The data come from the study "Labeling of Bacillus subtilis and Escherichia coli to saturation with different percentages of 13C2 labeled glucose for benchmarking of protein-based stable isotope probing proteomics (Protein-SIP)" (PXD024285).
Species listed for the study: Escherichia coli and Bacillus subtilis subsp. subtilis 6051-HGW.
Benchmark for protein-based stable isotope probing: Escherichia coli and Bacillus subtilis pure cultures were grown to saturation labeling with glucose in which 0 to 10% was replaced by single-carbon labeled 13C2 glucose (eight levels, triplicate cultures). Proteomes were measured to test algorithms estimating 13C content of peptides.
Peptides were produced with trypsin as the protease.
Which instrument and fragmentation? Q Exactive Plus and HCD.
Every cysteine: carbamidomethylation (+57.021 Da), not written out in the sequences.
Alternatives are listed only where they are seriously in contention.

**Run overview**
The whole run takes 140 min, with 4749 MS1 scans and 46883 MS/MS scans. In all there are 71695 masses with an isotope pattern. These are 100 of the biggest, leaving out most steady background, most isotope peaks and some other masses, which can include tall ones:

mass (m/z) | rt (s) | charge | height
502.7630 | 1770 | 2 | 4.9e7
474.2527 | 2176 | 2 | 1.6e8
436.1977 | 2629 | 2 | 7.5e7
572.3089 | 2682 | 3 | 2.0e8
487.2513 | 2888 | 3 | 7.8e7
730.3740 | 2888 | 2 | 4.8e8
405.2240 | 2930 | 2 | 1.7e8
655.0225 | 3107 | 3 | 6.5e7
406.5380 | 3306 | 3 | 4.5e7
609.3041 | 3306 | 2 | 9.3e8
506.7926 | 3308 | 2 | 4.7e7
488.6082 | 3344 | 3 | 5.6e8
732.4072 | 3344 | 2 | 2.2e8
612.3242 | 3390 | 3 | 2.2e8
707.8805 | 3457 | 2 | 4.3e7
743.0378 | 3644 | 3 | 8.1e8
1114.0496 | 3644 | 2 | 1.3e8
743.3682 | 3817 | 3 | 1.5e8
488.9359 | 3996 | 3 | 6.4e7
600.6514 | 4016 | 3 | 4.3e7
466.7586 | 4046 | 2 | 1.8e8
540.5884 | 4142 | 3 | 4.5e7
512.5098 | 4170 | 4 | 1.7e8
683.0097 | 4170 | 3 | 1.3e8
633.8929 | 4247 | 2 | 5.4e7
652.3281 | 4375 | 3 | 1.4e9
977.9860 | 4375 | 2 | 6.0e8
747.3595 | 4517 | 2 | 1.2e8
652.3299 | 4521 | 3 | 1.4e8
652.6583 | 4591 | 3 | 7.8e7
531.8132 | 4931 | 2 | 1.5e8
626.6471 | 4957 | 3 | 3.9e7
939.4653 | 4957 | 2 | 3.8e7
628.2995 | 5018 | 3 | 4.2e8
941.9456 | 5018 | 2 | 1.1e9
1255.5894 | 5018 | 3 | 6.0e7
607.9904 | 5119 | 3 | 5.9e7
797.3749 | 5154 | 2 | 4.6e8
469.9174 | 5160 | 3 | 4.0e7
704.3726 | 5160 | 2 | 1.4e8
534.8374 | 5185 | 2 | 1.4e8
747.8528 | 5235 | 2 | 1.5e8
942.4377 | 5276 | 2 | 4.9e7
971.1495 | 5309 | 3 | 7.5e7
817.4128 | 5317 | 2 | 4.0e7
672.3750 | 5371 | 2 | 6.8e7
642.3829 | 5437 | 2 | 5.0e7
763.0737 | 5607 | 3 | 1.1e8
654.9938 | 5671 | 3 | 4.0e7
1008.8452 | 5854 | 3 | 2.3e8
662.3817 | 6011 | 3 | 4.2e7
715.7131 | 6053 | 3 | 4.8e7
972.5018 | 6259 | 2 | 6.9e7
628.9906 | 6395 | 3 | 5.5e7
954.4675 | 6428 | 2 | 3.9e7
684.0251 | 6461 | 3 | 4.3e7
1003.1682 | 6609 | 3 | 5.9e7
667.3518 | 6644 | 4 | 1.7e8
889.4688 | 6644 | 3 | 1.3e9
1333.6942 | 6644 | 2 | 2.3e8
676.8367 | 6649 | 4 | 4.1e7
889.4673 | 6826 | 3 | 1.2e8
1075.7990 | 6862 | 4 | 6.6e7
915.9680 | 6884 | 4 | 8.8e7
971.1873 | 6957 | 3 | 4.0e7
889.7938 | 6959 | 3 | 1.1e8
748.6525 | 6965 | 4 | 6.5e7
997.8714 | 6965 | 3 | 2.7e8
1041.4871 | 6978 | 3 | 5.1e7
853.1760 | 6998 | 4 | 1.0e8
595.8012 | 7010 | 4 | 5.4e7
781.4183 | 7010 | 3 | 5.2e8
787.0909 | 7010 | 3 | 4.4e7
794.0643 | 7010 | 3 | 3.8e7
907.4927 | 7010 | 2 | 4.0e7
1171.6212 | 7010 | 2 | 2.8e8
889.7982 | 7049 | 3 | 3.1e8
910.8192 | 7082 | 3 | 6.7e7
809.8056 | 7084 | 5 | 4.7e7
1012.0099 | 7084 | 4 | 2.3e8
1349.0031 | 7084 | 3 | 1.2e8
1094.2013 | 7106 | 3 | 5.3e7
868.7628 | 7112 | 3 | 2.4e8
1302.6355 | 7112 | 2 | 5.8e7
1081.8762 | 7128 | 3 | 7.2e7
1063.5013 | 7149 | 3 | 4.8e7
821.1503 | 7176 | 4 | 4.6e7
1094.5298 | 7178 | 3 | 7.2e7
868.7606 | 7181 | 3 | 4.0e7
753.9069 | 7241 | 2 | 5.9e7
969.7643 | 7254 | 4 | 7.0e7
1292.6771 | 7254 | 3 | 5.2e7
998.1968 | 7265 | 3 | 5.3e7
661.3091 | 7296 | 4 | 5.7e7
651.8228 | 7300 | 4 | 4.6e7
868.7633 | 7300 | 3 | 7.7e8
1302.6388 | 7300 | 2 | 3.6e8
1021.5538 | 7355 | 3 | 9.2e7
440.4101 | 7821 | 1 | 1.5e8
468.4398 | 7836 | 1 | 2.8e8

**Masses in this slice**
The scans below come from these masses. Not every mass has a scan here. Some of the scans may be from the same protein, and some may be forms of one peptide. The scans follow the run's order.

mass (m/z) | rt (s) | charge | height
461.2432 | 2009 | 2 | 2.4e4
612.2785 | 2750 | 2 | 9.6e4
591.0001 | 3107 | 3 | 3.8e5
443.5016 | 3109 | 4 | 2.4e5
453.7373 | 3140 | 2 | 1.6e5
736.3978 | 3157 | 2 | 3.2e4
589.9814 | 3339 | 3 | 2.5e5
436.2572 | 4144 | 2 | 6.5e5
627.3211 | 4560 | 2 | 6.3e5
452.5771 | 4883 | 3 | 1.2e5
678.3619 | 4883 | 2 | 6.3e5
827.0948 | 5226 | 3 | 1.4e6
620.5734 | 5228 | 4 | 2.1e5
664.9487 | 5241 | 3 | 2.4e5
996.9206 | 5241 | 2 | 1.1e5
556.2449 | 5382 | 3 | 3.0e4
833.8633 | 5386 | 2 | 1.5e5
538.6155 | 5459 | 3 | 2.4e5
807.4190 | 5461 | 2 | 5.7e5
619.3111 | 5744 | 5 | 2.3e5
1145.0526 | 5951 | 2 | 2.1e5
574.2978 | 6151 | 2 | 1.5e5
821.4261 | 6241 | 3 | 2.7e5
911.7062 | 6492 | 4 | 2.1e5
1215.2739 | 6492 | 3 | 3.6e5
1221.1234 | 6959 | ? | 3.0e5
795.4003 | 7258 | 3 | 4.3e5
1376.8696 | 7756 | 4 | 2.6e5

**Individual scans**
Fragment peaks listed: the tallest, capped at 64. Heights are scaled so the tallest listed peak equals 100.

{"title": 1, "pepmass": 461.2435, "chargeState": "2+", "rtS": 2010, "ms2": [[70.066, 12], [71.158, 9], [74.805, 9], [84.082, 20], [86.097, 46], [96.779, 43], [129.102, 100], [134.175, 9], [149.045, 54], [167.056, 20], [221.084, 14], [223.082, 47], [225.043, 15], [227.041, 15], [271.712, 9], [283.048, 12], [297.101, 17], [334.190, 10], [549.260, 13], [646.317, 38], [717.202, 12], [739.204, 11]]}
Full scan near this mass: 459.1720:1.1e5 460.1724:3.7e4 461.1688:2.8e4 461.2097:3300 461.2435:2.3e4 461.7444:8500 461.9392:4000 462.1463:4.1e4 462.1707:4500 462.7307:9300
Ranking:
* KFPTSGER, probability 0.90
Annotation: 70.066 (immonium P), 84.082 (immonium K-17), 549.260 (y5), 646.317 (y6)

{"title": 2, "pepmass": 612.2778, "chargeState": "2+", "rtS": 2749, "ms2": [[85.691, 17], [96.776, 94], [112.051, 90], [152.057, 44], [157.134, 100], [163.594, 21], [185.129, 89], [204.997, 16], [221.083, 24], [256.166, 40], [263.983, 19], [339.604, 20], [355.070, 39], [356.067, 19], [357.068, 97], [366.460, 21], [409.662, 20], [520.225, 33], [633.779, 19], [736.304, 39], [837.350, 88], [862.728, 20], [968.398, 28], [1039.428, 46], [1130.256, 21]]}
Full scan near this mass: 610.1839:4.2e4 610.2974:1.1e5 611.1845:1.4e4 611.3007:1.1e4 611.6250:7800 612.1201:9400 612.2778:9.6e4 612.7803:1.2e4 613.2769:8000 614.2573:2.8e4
Ranking:
* ALAMTTDCNAR, probability 0.99
Annotation: 157.134 (a2), 185.129 (b2), 256.166 (b3), 520.225 (y4), 736.304 (y6), 837.350 (y7), 968.398 (y8), 1039.428 (y9)

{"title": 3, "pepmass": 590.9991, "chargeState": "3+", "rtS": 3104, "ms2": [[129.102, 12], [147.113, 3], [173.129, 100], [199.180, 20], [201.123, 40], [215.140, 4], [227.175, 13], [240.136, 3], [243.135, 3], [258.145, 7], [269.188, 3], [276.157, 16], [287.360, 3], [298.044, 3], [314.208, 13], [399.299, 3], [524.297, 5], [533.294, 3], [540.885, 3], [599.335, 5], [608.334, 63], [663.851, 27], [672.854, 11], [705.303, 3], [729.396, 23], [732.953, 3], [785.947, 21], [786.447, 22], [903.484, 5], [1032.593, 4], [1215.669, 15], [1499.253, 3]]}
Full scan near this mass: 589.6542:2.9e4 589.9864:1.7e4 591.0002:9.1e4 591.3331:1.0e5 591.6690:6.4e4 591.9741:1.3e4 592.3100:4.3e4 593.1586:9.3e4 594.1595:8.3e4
Ranking:
* SLLLEPSKEQIKEEK, probability 0.99
Annotation: 129.102 (y1-18), 147.113 (y1), 173.129 (a2), 199.180 (int. LL-28), 201.123 (b2), 215.140 (int. LE-28), 227.175 (int. LL), 243.135 (int. LE), 258.145 (y2-18), 276.157 (y2), 314.208 (b3), 524.297 (y13^3), 533.294 (y4), 599.335 (y10-18^2), 608.334 (y10^2), 663.851 (y11-18^2), 672.854 (y11^2), 729.396 (y12^2), 785.947 (y13^2), 786.447 (y13^2 iso1), 903.484 (y7), 1215.669 (y10)

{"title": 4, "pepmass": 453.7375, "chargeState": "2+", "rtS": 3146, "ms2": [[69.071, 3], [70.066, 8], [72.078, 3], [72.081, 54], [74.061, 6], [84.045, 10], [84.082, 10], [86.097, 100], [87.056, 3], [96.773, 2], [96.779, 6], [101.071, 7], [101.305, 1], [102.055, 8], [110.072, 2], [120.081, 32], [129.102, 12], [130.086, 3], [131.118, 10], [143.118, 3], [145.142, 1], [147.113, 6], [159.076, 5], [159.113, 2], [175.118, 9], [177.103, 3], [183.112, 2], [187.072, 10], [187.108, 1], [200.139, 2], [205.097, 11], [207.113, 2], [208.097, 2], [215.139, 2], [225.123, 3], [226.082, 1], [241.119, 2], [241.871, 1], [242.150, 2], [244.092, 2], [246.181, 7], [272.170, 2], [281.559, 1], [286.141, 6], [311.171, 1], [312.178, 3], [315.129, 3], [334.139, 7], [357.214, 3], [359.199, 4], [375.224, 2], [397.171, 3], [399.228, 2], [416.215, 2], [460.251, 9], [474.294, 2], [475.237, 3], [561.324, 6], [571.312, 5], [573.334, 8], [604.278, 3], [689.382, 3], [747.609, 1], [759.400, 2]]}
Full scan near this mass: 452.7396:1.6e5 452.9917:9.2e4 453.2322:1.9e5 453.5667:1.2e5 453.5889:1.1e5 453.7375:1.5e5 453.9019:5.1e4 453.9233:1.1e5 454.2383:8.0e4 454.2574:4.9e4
Ranking:
* FGELTSPR, probability 0.99
Annotation: 70.066 (immonium P), 74.061 (immonium T), 84.045 (immonium E-18), 86.097 (immonium L/I), 102.055 (immonium E), 120.081 (immonium F), 159.076 (int. GE-28), 175.118 (y1), 177.103 (a2), 187.072 (int. GE), 205.097 (b2), 215.139 (int. LT), 272.170 (y2), 286.141 (int. TSP), 334.139 (b3), 359.199 (y3), 460.251 (y4), 573.334 (y5), 759.400 (y7)

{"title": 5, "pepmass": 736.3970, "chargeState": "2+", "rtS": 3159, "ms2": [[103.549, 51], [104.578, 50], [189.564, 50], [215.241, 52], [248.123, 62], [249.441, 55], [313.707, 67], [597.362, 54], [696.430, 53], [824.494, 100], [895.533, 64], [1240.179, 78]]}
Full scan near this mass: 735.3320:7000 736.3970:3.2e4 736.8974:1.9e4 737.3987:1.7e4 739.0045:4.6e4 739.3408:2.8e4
Ranking:
* IKNLLNGAASDAER, probability 0.60
* another sequence or form, probability 0.40
Annotation: 696.430 (b6), 824.494 (b8), 895.533 (b9)

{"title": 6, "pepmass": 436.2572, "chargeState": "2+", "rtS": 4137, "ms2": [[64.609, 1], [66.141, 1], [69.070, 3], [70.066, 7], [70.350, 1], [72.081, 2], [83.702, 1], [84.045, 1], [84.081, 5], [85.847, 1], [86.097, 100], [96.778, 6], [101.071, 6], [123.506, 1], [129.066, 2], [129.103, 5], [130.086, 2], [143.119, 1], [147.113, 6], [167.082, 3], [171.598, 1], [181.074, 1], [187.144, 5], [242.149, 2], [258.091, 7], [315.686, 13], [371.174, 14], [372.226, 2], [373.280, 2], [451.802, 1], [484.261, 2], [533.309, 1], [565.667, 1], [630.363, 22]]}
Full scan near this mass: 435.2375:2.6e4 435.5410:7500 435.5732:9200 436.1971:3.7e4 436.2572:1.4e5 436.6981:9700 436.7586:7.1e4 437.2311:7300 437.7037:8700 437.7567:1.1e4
Ranking:
* GAIPCLLK, probability 0.99
Annotation: 70.066 (immonium P), 84.081 (immonium K-17), 86.097 (immonium L/I), 101.071 (a2), 129.066 (b2), 129.103 (y1-18), 130.086 (y1-17), 147.113 (y1), 242.149 (b3), 258.091 (int. PC), 315.686 (y5^2), 371.174 (int. IPC), 372.226 (y6^2), 373.280 (y3), 484.261 (int. IPCL), 533.309 (y4), 630.363 (y5)

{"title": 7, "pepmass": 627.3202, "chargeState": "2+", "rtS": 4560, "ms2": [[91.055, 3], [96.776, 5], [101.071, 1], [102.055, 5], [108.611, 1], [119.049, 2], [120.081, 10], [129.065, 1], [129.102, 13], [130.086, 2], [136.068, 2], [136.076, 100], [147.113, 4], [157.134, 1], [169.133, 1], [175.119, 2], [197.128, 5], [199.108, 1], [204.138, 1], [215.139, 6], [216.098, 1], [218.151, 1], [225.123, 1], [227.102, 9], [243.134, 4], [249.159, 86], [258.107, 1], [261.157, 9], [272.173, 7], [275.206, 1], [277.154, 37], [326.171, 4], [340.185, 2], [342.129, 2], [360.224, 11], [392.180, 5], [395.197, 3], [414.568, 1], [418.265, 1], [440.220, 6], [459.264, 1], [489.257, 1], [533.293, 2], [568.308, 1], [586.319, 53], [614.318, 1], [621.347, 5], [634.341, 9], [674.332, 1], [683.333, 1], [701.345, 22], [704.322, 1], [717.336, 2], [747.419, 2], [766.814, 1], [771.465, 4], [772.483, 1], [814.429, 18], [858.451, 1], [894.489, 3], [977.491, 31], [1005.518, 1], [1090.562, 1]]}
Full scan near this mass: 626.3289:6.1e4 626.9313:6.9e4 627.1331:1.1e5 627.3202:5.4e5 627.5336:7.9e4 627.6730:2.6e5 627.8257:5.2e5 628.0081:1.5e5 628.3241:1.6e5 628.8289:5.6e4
Ranking:
* YLYLDPEVGGK, probability 0.90
Annotation: 102.055 (immonium E), 129.102 (y1-18), 130.086 (y1-17), 136.076 (immonium Y), 147.113 (y1), 199.108 (int. PE-28), 227.102 (int. PE), 249.159 (a2), 261.157 (y3), 277.154 (b2), 326.171 (int. LDP), 342.129 (int. DPE), 360.224 (y4), 392.180 (int. YLD), 440.220 (b3), 568.308 (y6-18), 586.319 (y6), 683.333 (y7-18), 701.345 (y7), 814.429 (y8), 977.491 (y9)
Further peaks fit a co-eluting peptide: KTKEEIEQFLTDSLAK (3+), giving 218.151 (y2), 418.265 (y4), 533.293 (y5), 634.341 (y6), 747.419 (y7), 858.451 (b7), 894.489 (y8)

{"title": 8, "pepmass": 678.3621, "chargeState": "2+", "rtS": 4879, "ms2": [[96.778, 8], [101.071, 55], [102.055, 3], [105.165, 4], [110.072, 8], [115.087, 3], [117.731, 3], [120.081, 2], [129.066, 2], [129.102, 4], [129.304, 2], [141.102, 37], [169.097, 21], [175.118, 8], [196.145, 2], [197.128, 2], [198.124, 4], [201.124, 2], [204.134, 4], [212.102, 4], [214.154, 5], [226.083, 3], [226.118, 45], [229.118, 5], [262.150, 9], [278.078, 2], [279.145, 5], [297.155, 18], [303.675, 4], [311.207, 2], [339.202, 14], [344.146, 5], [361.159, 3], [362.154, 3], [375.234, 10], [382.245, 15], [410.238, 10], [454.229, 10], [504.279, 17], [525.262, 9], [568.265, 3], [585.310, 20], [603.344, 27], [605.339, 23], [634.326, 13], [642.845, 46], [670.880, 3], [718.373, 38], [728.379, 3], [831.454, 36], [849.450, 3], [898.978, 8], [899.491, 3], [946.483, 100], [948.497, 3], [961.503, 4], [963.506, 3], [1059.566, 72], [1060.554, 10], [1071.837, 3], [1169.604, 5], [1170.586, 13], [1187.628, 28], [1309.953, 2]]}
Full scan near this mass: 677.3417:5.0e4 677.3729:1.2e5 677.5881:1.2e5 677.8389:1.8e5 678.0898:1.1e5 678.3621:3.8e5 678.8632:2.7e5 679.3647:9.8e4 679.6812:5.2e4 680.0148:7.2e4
Ranking:
* APQIDLDVELSR, probability 0.99
Annotation: 101.071 (immonium Q), 102.055 (immonium E), 141.102 (a2), 169.097 (b2), 175.118 (y1), 198.124 (int. PQ-28), 201.124 (int. LS), 226.118 (int. PQ), 229.118 (int. ID), 262.150 (y2), 279.145 (b3-18), 297.155 (b3), 339.202 (int. PQI), 344.146 (int. DLD), 375.234 (y3), 382.245 (a4), 410.238 (b4), 454.229 (int. PQID), 504.279 (y4), 525.262 (b5), 585.310 (y10-18^2), 603.344 (y5), 634.326 (y11-17^2), 642.845 (y11^2), 718.373 (y6), 831.454 (y7), 946.483 (y8), 1059.566 (y9), 1169.604 (y10-18), 1170.586 (y10-17), 1187.628 (y10)

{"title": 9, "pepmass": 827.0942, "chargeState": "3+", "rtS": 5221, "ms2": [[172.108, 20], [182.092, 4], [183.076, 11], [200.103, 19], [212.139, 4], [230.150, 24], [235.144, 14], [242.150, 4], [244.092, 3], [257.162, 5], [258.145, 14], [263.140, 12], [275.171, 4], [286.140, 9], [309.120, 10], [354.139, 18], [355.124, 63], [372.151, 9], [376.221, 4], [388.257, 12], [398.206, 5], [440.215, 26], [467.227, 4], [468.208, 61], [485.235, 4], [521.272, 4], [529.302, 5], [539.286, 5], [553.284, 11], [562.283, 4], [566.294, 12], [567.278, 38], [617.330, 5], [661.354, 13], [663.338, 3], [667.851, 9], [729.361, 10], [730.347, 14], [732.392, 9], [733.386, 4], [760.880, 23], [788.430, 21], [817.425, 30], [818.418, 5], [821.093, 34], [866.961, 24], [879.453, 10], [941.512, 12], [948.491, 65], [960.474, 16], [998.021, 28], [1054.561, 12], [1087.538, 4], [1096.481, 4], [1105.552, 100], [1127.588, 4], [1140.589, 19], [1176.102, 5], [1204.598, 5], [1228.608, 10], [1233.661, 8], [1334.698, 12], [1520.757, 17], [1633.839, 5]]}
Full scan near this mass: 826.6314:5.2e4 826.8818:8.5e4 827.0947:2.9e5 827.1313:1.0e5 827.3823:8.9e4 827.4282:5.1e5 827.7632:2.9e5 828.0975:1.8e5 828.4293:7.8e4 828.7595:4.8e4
Ranking:
* QAGDLVYVIGETKPEFAGSELQK, probability 0.99
Annotation: 172.108 (a2), 182.092 (b2-18), 183.076 (b2-17), 200.103 (b2), 212.139 (int. TK-18), 230.150 (int. TK), 235.144 (int. VY-28), 242.150 (int. LQ), 244.092 (int. AGD), 257.162 (y2-18), 258.145 (y2-17), 263.140 (int. VY), 275.171 (y2), 286.140 (int. GDL), 354.139 (b4-18), 355.124 (b4-17), 372.151 (b4), 376.221 (int. LVY), 388.257 (y3), 467.227 (b5-18), 468.208 (b5-17), 485.235 (b5), 553.284 (y10^2), 566.294 (b6-18), 567.278 (b6-17), 617.330 (y11^2), 661.354 (y6), 667.851 (y12^2), 729.361 (b7-18), 730.347 (b7-17), 732.392 (y7), 760.880 (y14^2), 817.425 (y15^2), 821.093 (parent-18^3), 866.961 (y16^2), 879.453 (y8), 941.512 (b9-18), 948.491 (y17^2), 998.021 (y18^2), 1054.561 (y19^2), 1087.538 (y10-18), 1105.552 (y10), 1127.588 (b11-18), 1140.589 (y21^2), 1176.102 (y22^2), 1228.608 (b12-18), 1233.661 (y11), 1334.698 (y12), 1520.757 (y14), 1633.839 (y15)

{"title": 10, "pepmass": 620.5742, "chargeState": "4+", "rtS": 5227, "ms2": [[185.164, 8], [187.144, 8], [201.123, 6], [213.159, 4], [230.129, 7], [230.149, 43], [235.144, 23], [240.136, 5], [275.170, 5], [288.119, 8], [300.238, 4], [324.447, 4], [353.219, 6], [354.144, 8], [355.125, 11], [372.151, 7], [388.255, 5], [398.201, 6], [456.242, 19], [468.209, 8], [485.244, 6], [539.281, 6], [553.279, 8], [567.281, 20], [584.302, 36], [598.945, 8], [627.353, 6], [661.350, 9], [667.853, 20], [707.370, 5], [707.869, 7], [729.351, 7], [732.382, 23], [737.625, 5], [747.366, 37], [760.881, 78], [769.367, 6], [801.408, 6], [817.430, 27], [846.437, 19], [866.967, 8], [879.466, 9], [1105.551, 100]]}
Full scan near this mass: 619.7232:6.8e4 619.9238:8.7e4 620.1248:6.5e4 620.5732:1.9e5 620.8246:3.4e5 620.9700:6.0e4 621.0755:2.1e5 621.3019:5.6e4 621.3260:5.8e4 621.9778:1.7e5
Same neutral mass as scan 9, at another charge and at about the same time. Shared peaks include scan 9's y7, y8, y10, y10^2, y12^2, y14^2, y15^2 and y16^2.
Ranking:
* QAGDLVYVIGETKPEFAGSELQK, probability 0.99
Annotation: 185.164 (int. LV-28), 213.159 (int. LV), 230.149 (int. TK), 275.170 (y2), 288.119 (int. GET), 354.144 (b4-18), 355.125 (b4-17), 372.151 (b4), 388.255 (y3), 456.242 (int. ETKP), 468.209 (b5-17), 485.244 (b5), 553.279 (y10^2), 567.281 (b6-17), 584.302 (b6), 661.350 (y6), 667.853 (y12^2), 729.351 (b7-18), 732.382 (y7), 747.366 (b7), 760.881 (y14^2), 817.430 (y15^2), 846.437 (b8), 866.967 (y16^2), 879.466 (y8), 1105.551 (y10)

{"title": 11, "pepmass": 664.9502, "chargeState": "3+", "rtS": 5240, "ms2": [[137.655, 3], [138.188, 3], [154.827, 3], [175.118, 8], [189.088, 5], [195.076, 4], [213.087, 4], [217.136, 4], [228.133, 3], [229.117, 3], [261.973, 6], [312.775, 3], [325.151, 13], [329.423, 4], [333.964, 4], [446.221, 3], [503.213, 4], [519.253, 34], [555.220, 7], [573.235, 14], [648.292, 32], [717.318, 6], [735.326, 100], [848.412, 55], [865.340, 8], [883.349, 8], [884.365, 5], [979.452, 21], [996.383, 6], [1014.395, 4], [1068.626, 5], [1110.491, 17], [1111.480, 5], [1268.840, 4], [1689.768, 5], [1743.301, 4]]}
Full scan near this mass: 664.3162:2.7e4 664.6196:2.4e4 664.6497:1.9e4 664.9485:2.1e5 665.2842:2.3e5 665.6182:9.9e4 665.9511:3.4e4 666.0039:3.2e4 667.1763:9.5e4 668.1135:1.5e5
Ranking:
* ETGMTAYEMMLSESQER, probability 0.90
Annotation: 175.118 (y1), 213.087 (b2-18), 519.253 (y4), 573.235 (b6-18), 648.292 (y5), 717.318 (y6-18), 735.326 (y6), 848.412 (y7), 865.340 (b8-18), 883.349 (b8), 979.452 (y8), 996.383 (b9-18), 1014.395 (b9), 1110.491 (y9)

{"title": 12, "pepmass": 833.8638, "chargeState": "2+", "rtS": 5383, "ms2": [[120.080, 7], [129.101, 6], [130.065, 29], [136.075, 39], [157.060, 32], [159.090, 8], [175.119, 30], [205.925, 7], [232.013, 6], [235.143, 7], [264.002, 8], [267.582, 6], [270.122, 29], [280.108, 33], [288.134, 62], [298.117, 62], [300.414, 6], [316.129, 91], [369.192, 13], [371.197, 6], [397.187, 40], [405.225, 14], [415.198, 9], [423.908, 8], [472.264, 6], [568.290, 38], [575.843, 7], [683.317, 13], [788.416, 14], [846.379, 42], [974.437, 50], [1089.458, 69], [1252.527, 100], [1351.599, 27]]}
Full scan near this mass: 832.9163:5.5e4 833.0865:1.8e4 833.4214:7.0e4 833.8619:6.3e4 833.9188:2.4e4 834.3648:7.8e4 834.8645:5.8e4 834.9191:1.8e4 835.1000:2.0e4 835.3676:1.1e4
Ranking:
* EWVYDQYDYMVR, probability 0.99
Annotation: 136.075 (immonium Y), 159.090 (immonium W), 175.119 (y1), 288.134 (a2), 298.117 (b2-18), 316.129 (b2), 397.187 (b3-18), 405.225 (y3), 415.198 (b3), 568.290 (y4), 683.317 (y5), 846.379 (y6), 974.437 (y7), 1089.458 (y8), 1252.527 (y9), 1351.599 (y10)

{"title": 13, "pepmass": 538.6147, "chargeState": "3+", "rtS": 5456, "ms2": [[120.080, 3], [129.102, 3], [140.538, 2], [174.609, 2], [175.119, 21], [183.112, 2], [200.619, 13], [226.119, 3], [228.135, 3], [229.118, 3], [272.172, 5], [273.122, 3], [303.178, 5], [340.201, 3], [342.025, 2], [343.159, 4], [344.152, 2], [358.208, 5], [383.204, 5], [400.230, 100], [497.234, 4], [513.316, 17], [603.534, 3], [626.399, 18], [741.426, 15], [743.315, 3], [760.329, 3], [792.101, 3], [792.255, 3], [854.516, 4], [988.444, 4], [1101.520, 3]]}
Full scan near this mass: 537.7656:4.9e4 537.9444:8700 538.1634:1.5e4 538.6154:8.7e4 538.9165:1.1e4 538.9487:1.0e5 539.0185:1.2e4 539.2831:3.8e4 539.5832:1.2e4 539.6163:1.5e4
Ranking:
* AGSGIEMNLDLIPQR, probability 0.99
Annotation: 175.119 (y1), 200.619 (y3^2), 226.119 (int. PQ), 228.135 (int. NL), 229.118 (int. LD), 273.122 (b4), 303.178 (y2), 343.159 (int. NLD), 383.204 (y3-17), 400.230 (y3), 497.234 (b6-18), 513.316 (y4), 626.399 (y5), 741.426 (y6), 760.329 (b8), 854.516 (y7), 988.444 (b10), 1101.520 (b11)

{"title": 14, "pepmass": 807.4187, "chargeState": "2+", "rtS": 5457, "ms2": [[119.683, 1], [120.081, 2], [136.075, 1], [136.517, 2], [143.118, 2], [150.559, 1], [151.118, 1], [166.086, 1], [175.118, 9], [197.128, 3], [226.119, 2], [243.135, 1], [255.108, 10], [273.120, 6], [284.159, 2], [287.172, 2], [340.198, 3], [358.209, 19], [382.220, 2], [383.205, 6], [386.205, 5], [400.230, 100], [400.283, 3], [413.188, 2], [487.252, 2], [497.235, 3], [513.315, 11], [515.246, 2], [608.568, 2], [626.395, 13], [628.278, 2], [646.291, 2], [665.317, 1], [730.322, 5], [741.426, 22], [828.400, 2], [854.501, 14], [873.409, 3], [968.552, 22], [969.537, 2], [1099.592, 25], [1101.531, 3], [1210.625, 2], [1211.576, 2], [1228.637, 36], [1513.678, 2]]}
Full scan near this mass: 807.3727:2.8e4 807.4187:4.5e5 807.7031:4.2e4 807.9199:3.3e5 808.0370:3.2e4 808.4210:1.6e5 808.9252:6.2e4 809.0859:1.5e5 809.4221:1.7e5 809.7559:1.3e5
Same neutral mass as scan 13, in a different charge state and at about the same time. Shared peaks include that scan's b4, b11, y1, y3, y4, y5, y6 and y7.
Ranking:
* AGSGIEMNLDLIPQR, probability 0.99
Annotation: 175.118 (y1), 226.119 (int. PQ), 243.135 (int. IE), 255.108 (b4-18), 273.120 (b4), 358.209 (a5), 382.220 (y3-18), 383.205 (y3-17), 386.205 (b5), 400.230 (y3), 487.252 (a6), 497.235 (b6-18), 513.315 (y4), 515.246 (b6), 626.395 (y5), 628.278 (b7-18), 646.291 (b7), 741.426 (y6), 854.501 (y7), 873.409 (b9), 968.552 (y8), 1099.592 (y9), 1101.531 (b11), 1210.625 (y10-18), 1228.637 (y10)

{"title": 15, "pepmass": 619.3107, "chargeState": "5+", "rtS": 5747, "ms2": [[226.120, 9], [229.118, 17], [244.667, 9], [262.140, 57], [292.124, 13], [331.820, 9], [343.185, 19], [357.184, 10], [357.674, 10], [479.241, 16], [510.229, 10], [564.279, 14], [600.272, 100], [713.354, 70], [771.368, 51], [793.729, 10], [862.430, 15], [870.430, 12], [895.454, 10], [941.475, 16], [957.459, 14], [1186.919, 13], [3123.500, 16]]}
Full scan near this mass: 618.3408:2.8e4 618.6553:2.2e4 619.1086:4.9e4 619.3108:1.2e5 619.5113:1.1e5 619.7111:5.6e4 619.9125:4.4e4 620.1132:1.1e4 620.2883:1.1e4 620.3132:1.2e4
Ranking:
* GREQEIIDIFDKYDLEAVSVGHVTDDK isolated at M+1, probability 0.90
Annotation: 229.118 (int. ID), 262.140 (y2), 292.124 (b5-17^2), 357.184 (b6^2), 357.674 (y6^2), 479.241 (y9^2), 564.279 (y11^2), 600.272 (b5), 713.354 (b6), 771.368 (y7), 793.729 (y21^3), 870.430 (y8), 941.475 (b8), 957.459 (y9)

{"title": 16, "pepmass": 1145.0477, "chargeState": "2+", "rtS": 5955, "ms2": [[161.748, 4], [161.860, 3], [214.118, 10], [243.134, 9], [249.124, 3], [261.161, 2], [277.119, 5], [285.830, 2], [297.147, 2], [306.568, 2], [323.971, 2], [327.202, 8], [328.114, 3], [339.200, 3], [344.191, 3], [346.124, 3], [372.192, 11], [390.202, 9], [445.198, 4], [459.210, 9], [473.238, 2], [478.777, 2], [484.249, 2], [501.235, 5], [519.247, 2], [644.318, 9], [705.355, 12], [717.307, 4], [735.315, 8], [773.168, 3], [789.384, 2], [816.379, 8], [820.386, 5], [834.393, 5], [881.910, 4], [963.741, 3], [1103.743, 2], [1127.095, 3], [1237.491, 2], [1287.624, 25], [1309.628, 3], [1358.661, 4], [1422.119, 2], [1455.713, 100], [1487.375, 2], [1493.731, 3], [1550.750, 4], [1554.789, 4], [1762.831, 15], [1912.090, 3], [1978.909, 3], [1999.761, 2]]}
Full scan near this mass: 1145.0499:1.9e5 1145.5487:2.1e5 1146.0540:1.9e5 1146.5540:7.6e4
Ranking:
* EFLETDVPAPQIEDANEMLK, probability 0.90
Annotation: 243.134 (int. LE), 249.124 (a2), 261.161 (int. FL), 277.119 (b2), 328.114 (int. ETD-18), 339.200 (int. PQI), 346.124 (int. ETD), 372.192 (b3-18), 390.202 (b3), 459.210 (int. LETD), 501.235 (b4-18), 519.247 (b4), 644.318 (y11^2), 705.355 (y6), 717.307 (b6-18), 735.315 (b6), 816.379 (b7-18), 820.386 (y7), 834.393 (b7), 1287.624 (y11), 1358.661 (y12), 1455.713 (y13), 1554.789 (y14)
Further peaks fit a co-eluting peptide: VNIVTPDGPVYDADIEMVSVR (2+), giving 214.118 (b2), 327.202 (b3), 1493.731 (y13), 1550.750 (y14), 1762.831 (y16)

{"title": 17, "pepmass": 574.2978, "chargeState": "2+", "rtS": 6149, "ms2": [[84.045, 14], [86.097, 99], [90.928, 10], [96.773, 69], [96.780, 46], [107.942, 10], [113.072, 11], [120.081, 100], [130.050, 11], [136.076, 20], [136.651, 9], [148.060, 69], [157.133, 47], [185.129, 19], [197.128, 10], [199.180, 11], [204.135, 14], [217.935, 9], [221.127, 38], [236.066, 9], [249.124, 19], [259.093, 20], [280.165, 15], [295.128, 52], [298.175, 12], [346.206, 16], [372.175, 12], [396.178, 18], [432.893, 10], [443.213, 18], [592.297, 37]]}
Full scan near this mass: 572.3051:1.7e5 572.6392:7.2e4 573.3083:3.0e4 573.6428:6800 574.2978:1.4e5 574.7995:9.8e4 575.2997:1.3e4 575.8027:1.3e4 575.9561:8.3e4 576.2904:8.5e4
Ranking:
* ALEELPVTFE, probability 0.99
Annotation: 84.045 (immonium E-18), 86.097 (immonium L/I), 120.081 (immonium F), 130.050 (y1-18), 148.060 (y1), 157.133 (a2), 185.129 (b2), 197.128 (int. PV), 221.127 (int. TF-28), 249.124 (int. TF), 259.093 (int. EE), 280.165 (int. PVT-18), 295.128 (y2), 298.175 (int. PVT), 372.175 (int. LEE), 396.178 (y3), 443.213 (b4), 592.297 (y5)

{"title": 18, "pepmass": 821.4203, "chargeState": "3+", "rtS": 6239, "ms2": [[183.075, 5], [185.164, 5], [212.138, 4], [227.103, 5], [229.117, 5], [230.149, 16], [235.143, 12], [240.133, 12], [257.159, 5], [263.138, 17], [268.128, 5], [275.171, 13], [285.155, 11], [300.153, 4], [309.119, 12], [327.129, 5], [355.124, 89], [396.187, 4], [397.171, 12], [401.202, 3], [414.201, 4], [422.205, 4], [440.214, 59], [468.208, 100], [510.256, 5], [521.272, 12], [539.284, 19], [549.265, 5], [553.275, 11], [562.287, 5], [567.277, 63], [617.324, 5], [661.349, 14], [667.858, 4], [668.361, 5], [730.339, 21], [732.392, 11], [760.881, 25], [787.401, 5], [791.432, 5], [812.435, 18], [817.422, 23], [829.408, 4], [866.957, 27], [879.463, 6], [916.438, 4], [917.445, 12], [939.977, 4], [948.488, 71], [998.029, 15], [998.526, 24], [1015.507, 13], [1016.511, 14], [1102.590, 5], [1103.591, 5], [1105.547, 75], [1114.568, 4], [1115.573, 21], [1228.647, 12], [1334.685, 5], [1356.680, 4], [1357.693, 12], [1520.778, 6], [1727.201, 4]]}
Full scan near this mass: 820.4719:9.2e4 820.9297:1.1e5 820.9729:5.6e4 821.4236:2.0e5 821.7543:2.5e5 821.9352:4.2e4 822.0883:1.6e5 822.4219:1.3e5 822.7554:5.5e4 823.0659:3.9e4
Compared with scan 9, this peptide measures about 17.02 Da lighter. The peaks in common include that scan's y12, y12^2, y14, y14^2, y15^2, y16^2, y17^2 and y18^2. Shifted by that mass: that scan's b2 to 183.075, b4 to 355.124, b5 to 468.208.
Ranking:
* [Gln->pyro-Glu]-QAGDLVYVIGETKPEFAGSELQK, probability 0.99
Annotation: 183.075 (b2), 212.138 (int. TK-18), 227.103 (int. PE), 229.117 (int. DL), 230.149 (int. TK), 235.143 (int. VY-28), 257.159 (y2-18), 263.138 (int. VY), 275.171 (y2), 300.153 (int. IGE), 327.129 (a4), 355.124 (b4), 401.202 (int. IGET), 440.214 (a5), 468.208 (b5), 539.284 (a6), 549.265 (b6-18), 553.275 (y10^2), 567.277 (b6), 617.324 (y11^2), 661.349 (y6), 667.858 (y12^2), 668.361 (y12^2 iso1), 730.339 (b7), 732.392 (y7), 760.881 (y14^2), 817.422 (y15^2), 829.408 (b8), 866.957 (y16^2), 879.463 (y8), 939.977 (y17-17^2), 948.488 (y17^2), 998.029 (y18^2), 998.526 (y18^2 iso1), 1105.547 (y10), 1334.685 (y12), 1357.693 (b13), 1520.778 (y14)
Further peaks fit a co-eluting peptide: QGVEIVVESTGFFTK (2+), giving 285.155 (b3), 787.401 (y7), 916.438 (y8), 1015.507 (y9)

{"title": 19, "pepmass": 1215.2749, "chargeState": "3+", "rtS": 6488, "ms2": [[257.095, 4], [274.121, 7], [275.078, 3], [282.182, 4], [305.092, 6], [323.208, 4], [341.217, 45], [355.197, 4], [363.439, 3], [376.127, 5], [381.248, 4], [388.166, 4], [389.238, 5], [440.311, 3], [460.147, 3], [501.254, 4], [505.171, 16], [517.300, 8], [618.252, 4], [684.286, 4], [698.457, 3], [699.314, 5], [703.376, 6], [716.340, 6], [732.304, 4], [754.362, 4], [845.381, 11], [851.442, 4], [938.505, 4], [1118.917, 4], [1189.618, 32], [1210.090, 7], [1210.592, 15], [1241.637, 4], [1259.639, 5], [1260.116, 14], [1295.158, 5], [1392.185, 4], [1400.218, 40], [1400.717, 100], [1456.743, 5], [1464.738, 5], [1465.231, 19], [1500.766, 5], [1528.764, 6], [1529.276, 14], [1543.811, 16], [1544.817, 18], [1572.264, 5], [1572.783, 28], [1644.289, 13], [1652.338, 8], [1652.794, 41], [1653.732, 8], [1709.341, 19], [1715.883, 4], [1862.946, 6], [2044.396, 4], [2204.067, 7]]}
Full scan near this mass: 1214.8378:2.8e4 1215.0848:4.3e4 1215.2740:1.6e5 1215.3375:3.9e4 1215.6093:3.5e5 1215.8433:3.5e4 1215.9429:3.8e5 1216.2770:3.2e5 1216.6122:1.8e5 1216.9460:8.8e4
Ranking:
* NIICSGAEPLAVTDNLNFGNPEKPEIFWQIEK, probability 0.90
Annotation: 282.182 (int. PLA), 305.092 (int. CSG), 323.208 (b3-18), 341.217 (b3), 355.197 (int. PEK), 376.127 (int. CSGA), 381.248 (int. PLAV), 389.238 (y3), 501.254 (b4), 517.300 (y4), 699.314 (b7-17), 703.376 (y5), 716.340 (b7), 845.381 (b8), 1189.618 (y9), 1210.090 (y20^2), 1210.592 (y20^2 iso1), 1259.639 (y21^2), 1295.158 (y22^2), 1400.218 (y24^2), 1400.717 (y24^2 iso1), 1464.738 (y25^2), 1528.764 (y27^2), 1529.276 (y27^2 iso1), 1543.811 (y12), 1544.817 (y12 iso1), 1572.264 (y28^2)

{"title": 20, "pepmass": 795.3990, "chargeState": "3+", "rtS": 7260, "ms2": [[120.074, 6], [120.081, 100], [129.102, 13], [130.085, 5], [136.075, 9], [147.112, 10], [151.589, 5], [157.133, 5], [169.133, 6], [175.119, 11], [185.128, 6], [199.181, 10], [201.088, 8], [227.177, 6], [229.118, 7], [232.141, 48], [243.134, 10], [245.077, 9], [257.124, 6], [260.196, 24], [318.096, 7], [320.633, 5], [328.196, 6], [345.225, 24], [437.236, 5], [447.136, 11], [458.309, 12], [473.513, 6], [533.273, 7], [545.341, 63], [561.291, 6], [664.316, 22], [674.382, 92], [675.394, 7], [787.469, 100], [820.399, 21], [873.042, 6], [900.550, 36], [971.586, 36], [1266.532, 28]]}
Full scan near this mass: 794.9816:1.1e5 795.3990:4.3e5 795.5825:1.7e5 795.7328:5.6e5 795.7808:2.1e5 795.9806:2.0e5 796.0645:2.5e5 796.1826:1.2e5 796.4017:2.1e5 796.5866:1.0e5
Ranking:
* LYQQMGVSDDEFALIESILGR, probability 0.99
Annotation: 120.081 (immonium F), 136.075 (immonium Y), 157.133 (int. AL-28), 175.119 (y1), 185.128 (int. AL), 199.181 (int. LI-28), 227.177 (int. LI), 232.141 (y2), 243.134 (int. IE), 245.077 (int. DE), 257.124 (int. QQ), 318.096 (int. SDD), 328.196 (y3-17), 345.225 (y3), 447.136 (int. SDDE), 458.309 (y4), 533.273 (b4), 545.341 (y5), 664.316 (b5), 674.382 (y6), 787.469 (y7), 820.399 (b7), 900.550 (y8), 971.586 (y9), 1266.532 (b11)

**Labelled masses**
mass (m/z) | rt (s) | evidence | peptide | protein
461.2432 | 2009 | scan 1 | KFPTSGER | purL
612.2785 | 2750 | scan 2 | ALAMTTDCNAR | purL
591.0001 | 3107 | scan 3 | SLLLEPSKEQIKEEK | purL
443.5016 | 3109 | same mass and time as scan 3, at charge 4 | SLLLEPSKEQIKEEK | purL
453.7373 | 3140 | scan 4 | FGELTSPR | purL
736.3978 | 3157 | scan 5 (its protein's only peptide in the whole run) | IKNLLNGAASDAER (uncertain) | Phage tail tape measure protein (A0AAN1E4U2), if the peptide is right (rests on one peptide)
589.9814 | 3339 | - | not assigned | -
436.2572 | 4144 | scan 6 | GAIPCLLK | purL
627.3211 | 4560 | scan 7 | YLYLDPEVGGK | purL
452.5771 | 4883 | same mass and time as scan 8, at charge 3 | APQIDLDVELSR | purL
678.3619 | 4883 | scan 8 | APQIDLDVELSR | purL
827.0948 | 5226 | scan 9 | QAGDLVYVIGETKPEFAGSELQK | purL
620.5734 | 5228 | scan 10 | QAGDLVYVIGETKPEFAGSELQK | purL
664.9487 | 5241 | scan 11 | ETGMTAYEMMLSESQER | purL
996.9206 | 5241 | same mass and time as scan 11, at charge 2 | ETGMTAYEMMLSESQER | purL
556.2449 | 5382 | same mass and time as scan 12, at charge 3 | EWVYDQYDYMVR | purL
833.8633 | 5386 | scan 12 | EWVYDQYDYMVR | purL
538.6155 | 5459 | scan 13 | AGSGIEMNLDLIPQR | purL
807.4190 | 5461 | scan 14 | AGSGIEMNLDLIPQR | purL
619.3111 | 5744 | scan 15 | GREQEIIDIFDKYDLEAVSVGHVTDDK isolated at M+1 | purL
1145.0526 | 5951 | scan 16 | EFLETDVPAPQIEDANEMLK | purL
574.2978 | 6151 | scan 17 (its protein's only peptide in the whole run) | ALEELPVTFE | bioI (rests on one peptide)
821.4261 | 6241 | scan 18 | [Gln->pyro-Glu]-QAGDLVYVIGETKPEFAGSELQK | purL
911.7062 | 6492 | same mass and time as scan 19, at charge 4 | NIICSGAEPLAVTDNLNFGNPEKPEIFWQIEK | purL
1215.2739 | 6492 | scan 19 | NIICSGAEPLAVTDNLNFGNPEKPEIFWQIEK | purL
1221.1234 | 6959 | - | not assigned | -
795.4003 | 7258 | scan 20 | LYQQMGVSDDEFALIESILGR | purL
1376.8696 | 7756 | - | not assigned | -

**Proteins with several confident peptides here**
- Scans 1, 2, 3, 4, 6, 7, 8, 9, 10, 11, 12, 13, 14, 15, 16, 18, 19 and 20: 15 peptides of Phosphoribosylformylglycinamidine synthase subunit PurL (purL, P12042). These scans cover residues 2-37, 66-73, 139-146, 290-321, 329-355, 393-412, 424-435, 457-478, 487-518, 575-597, 607-618 and 732-739 of its 742 residues.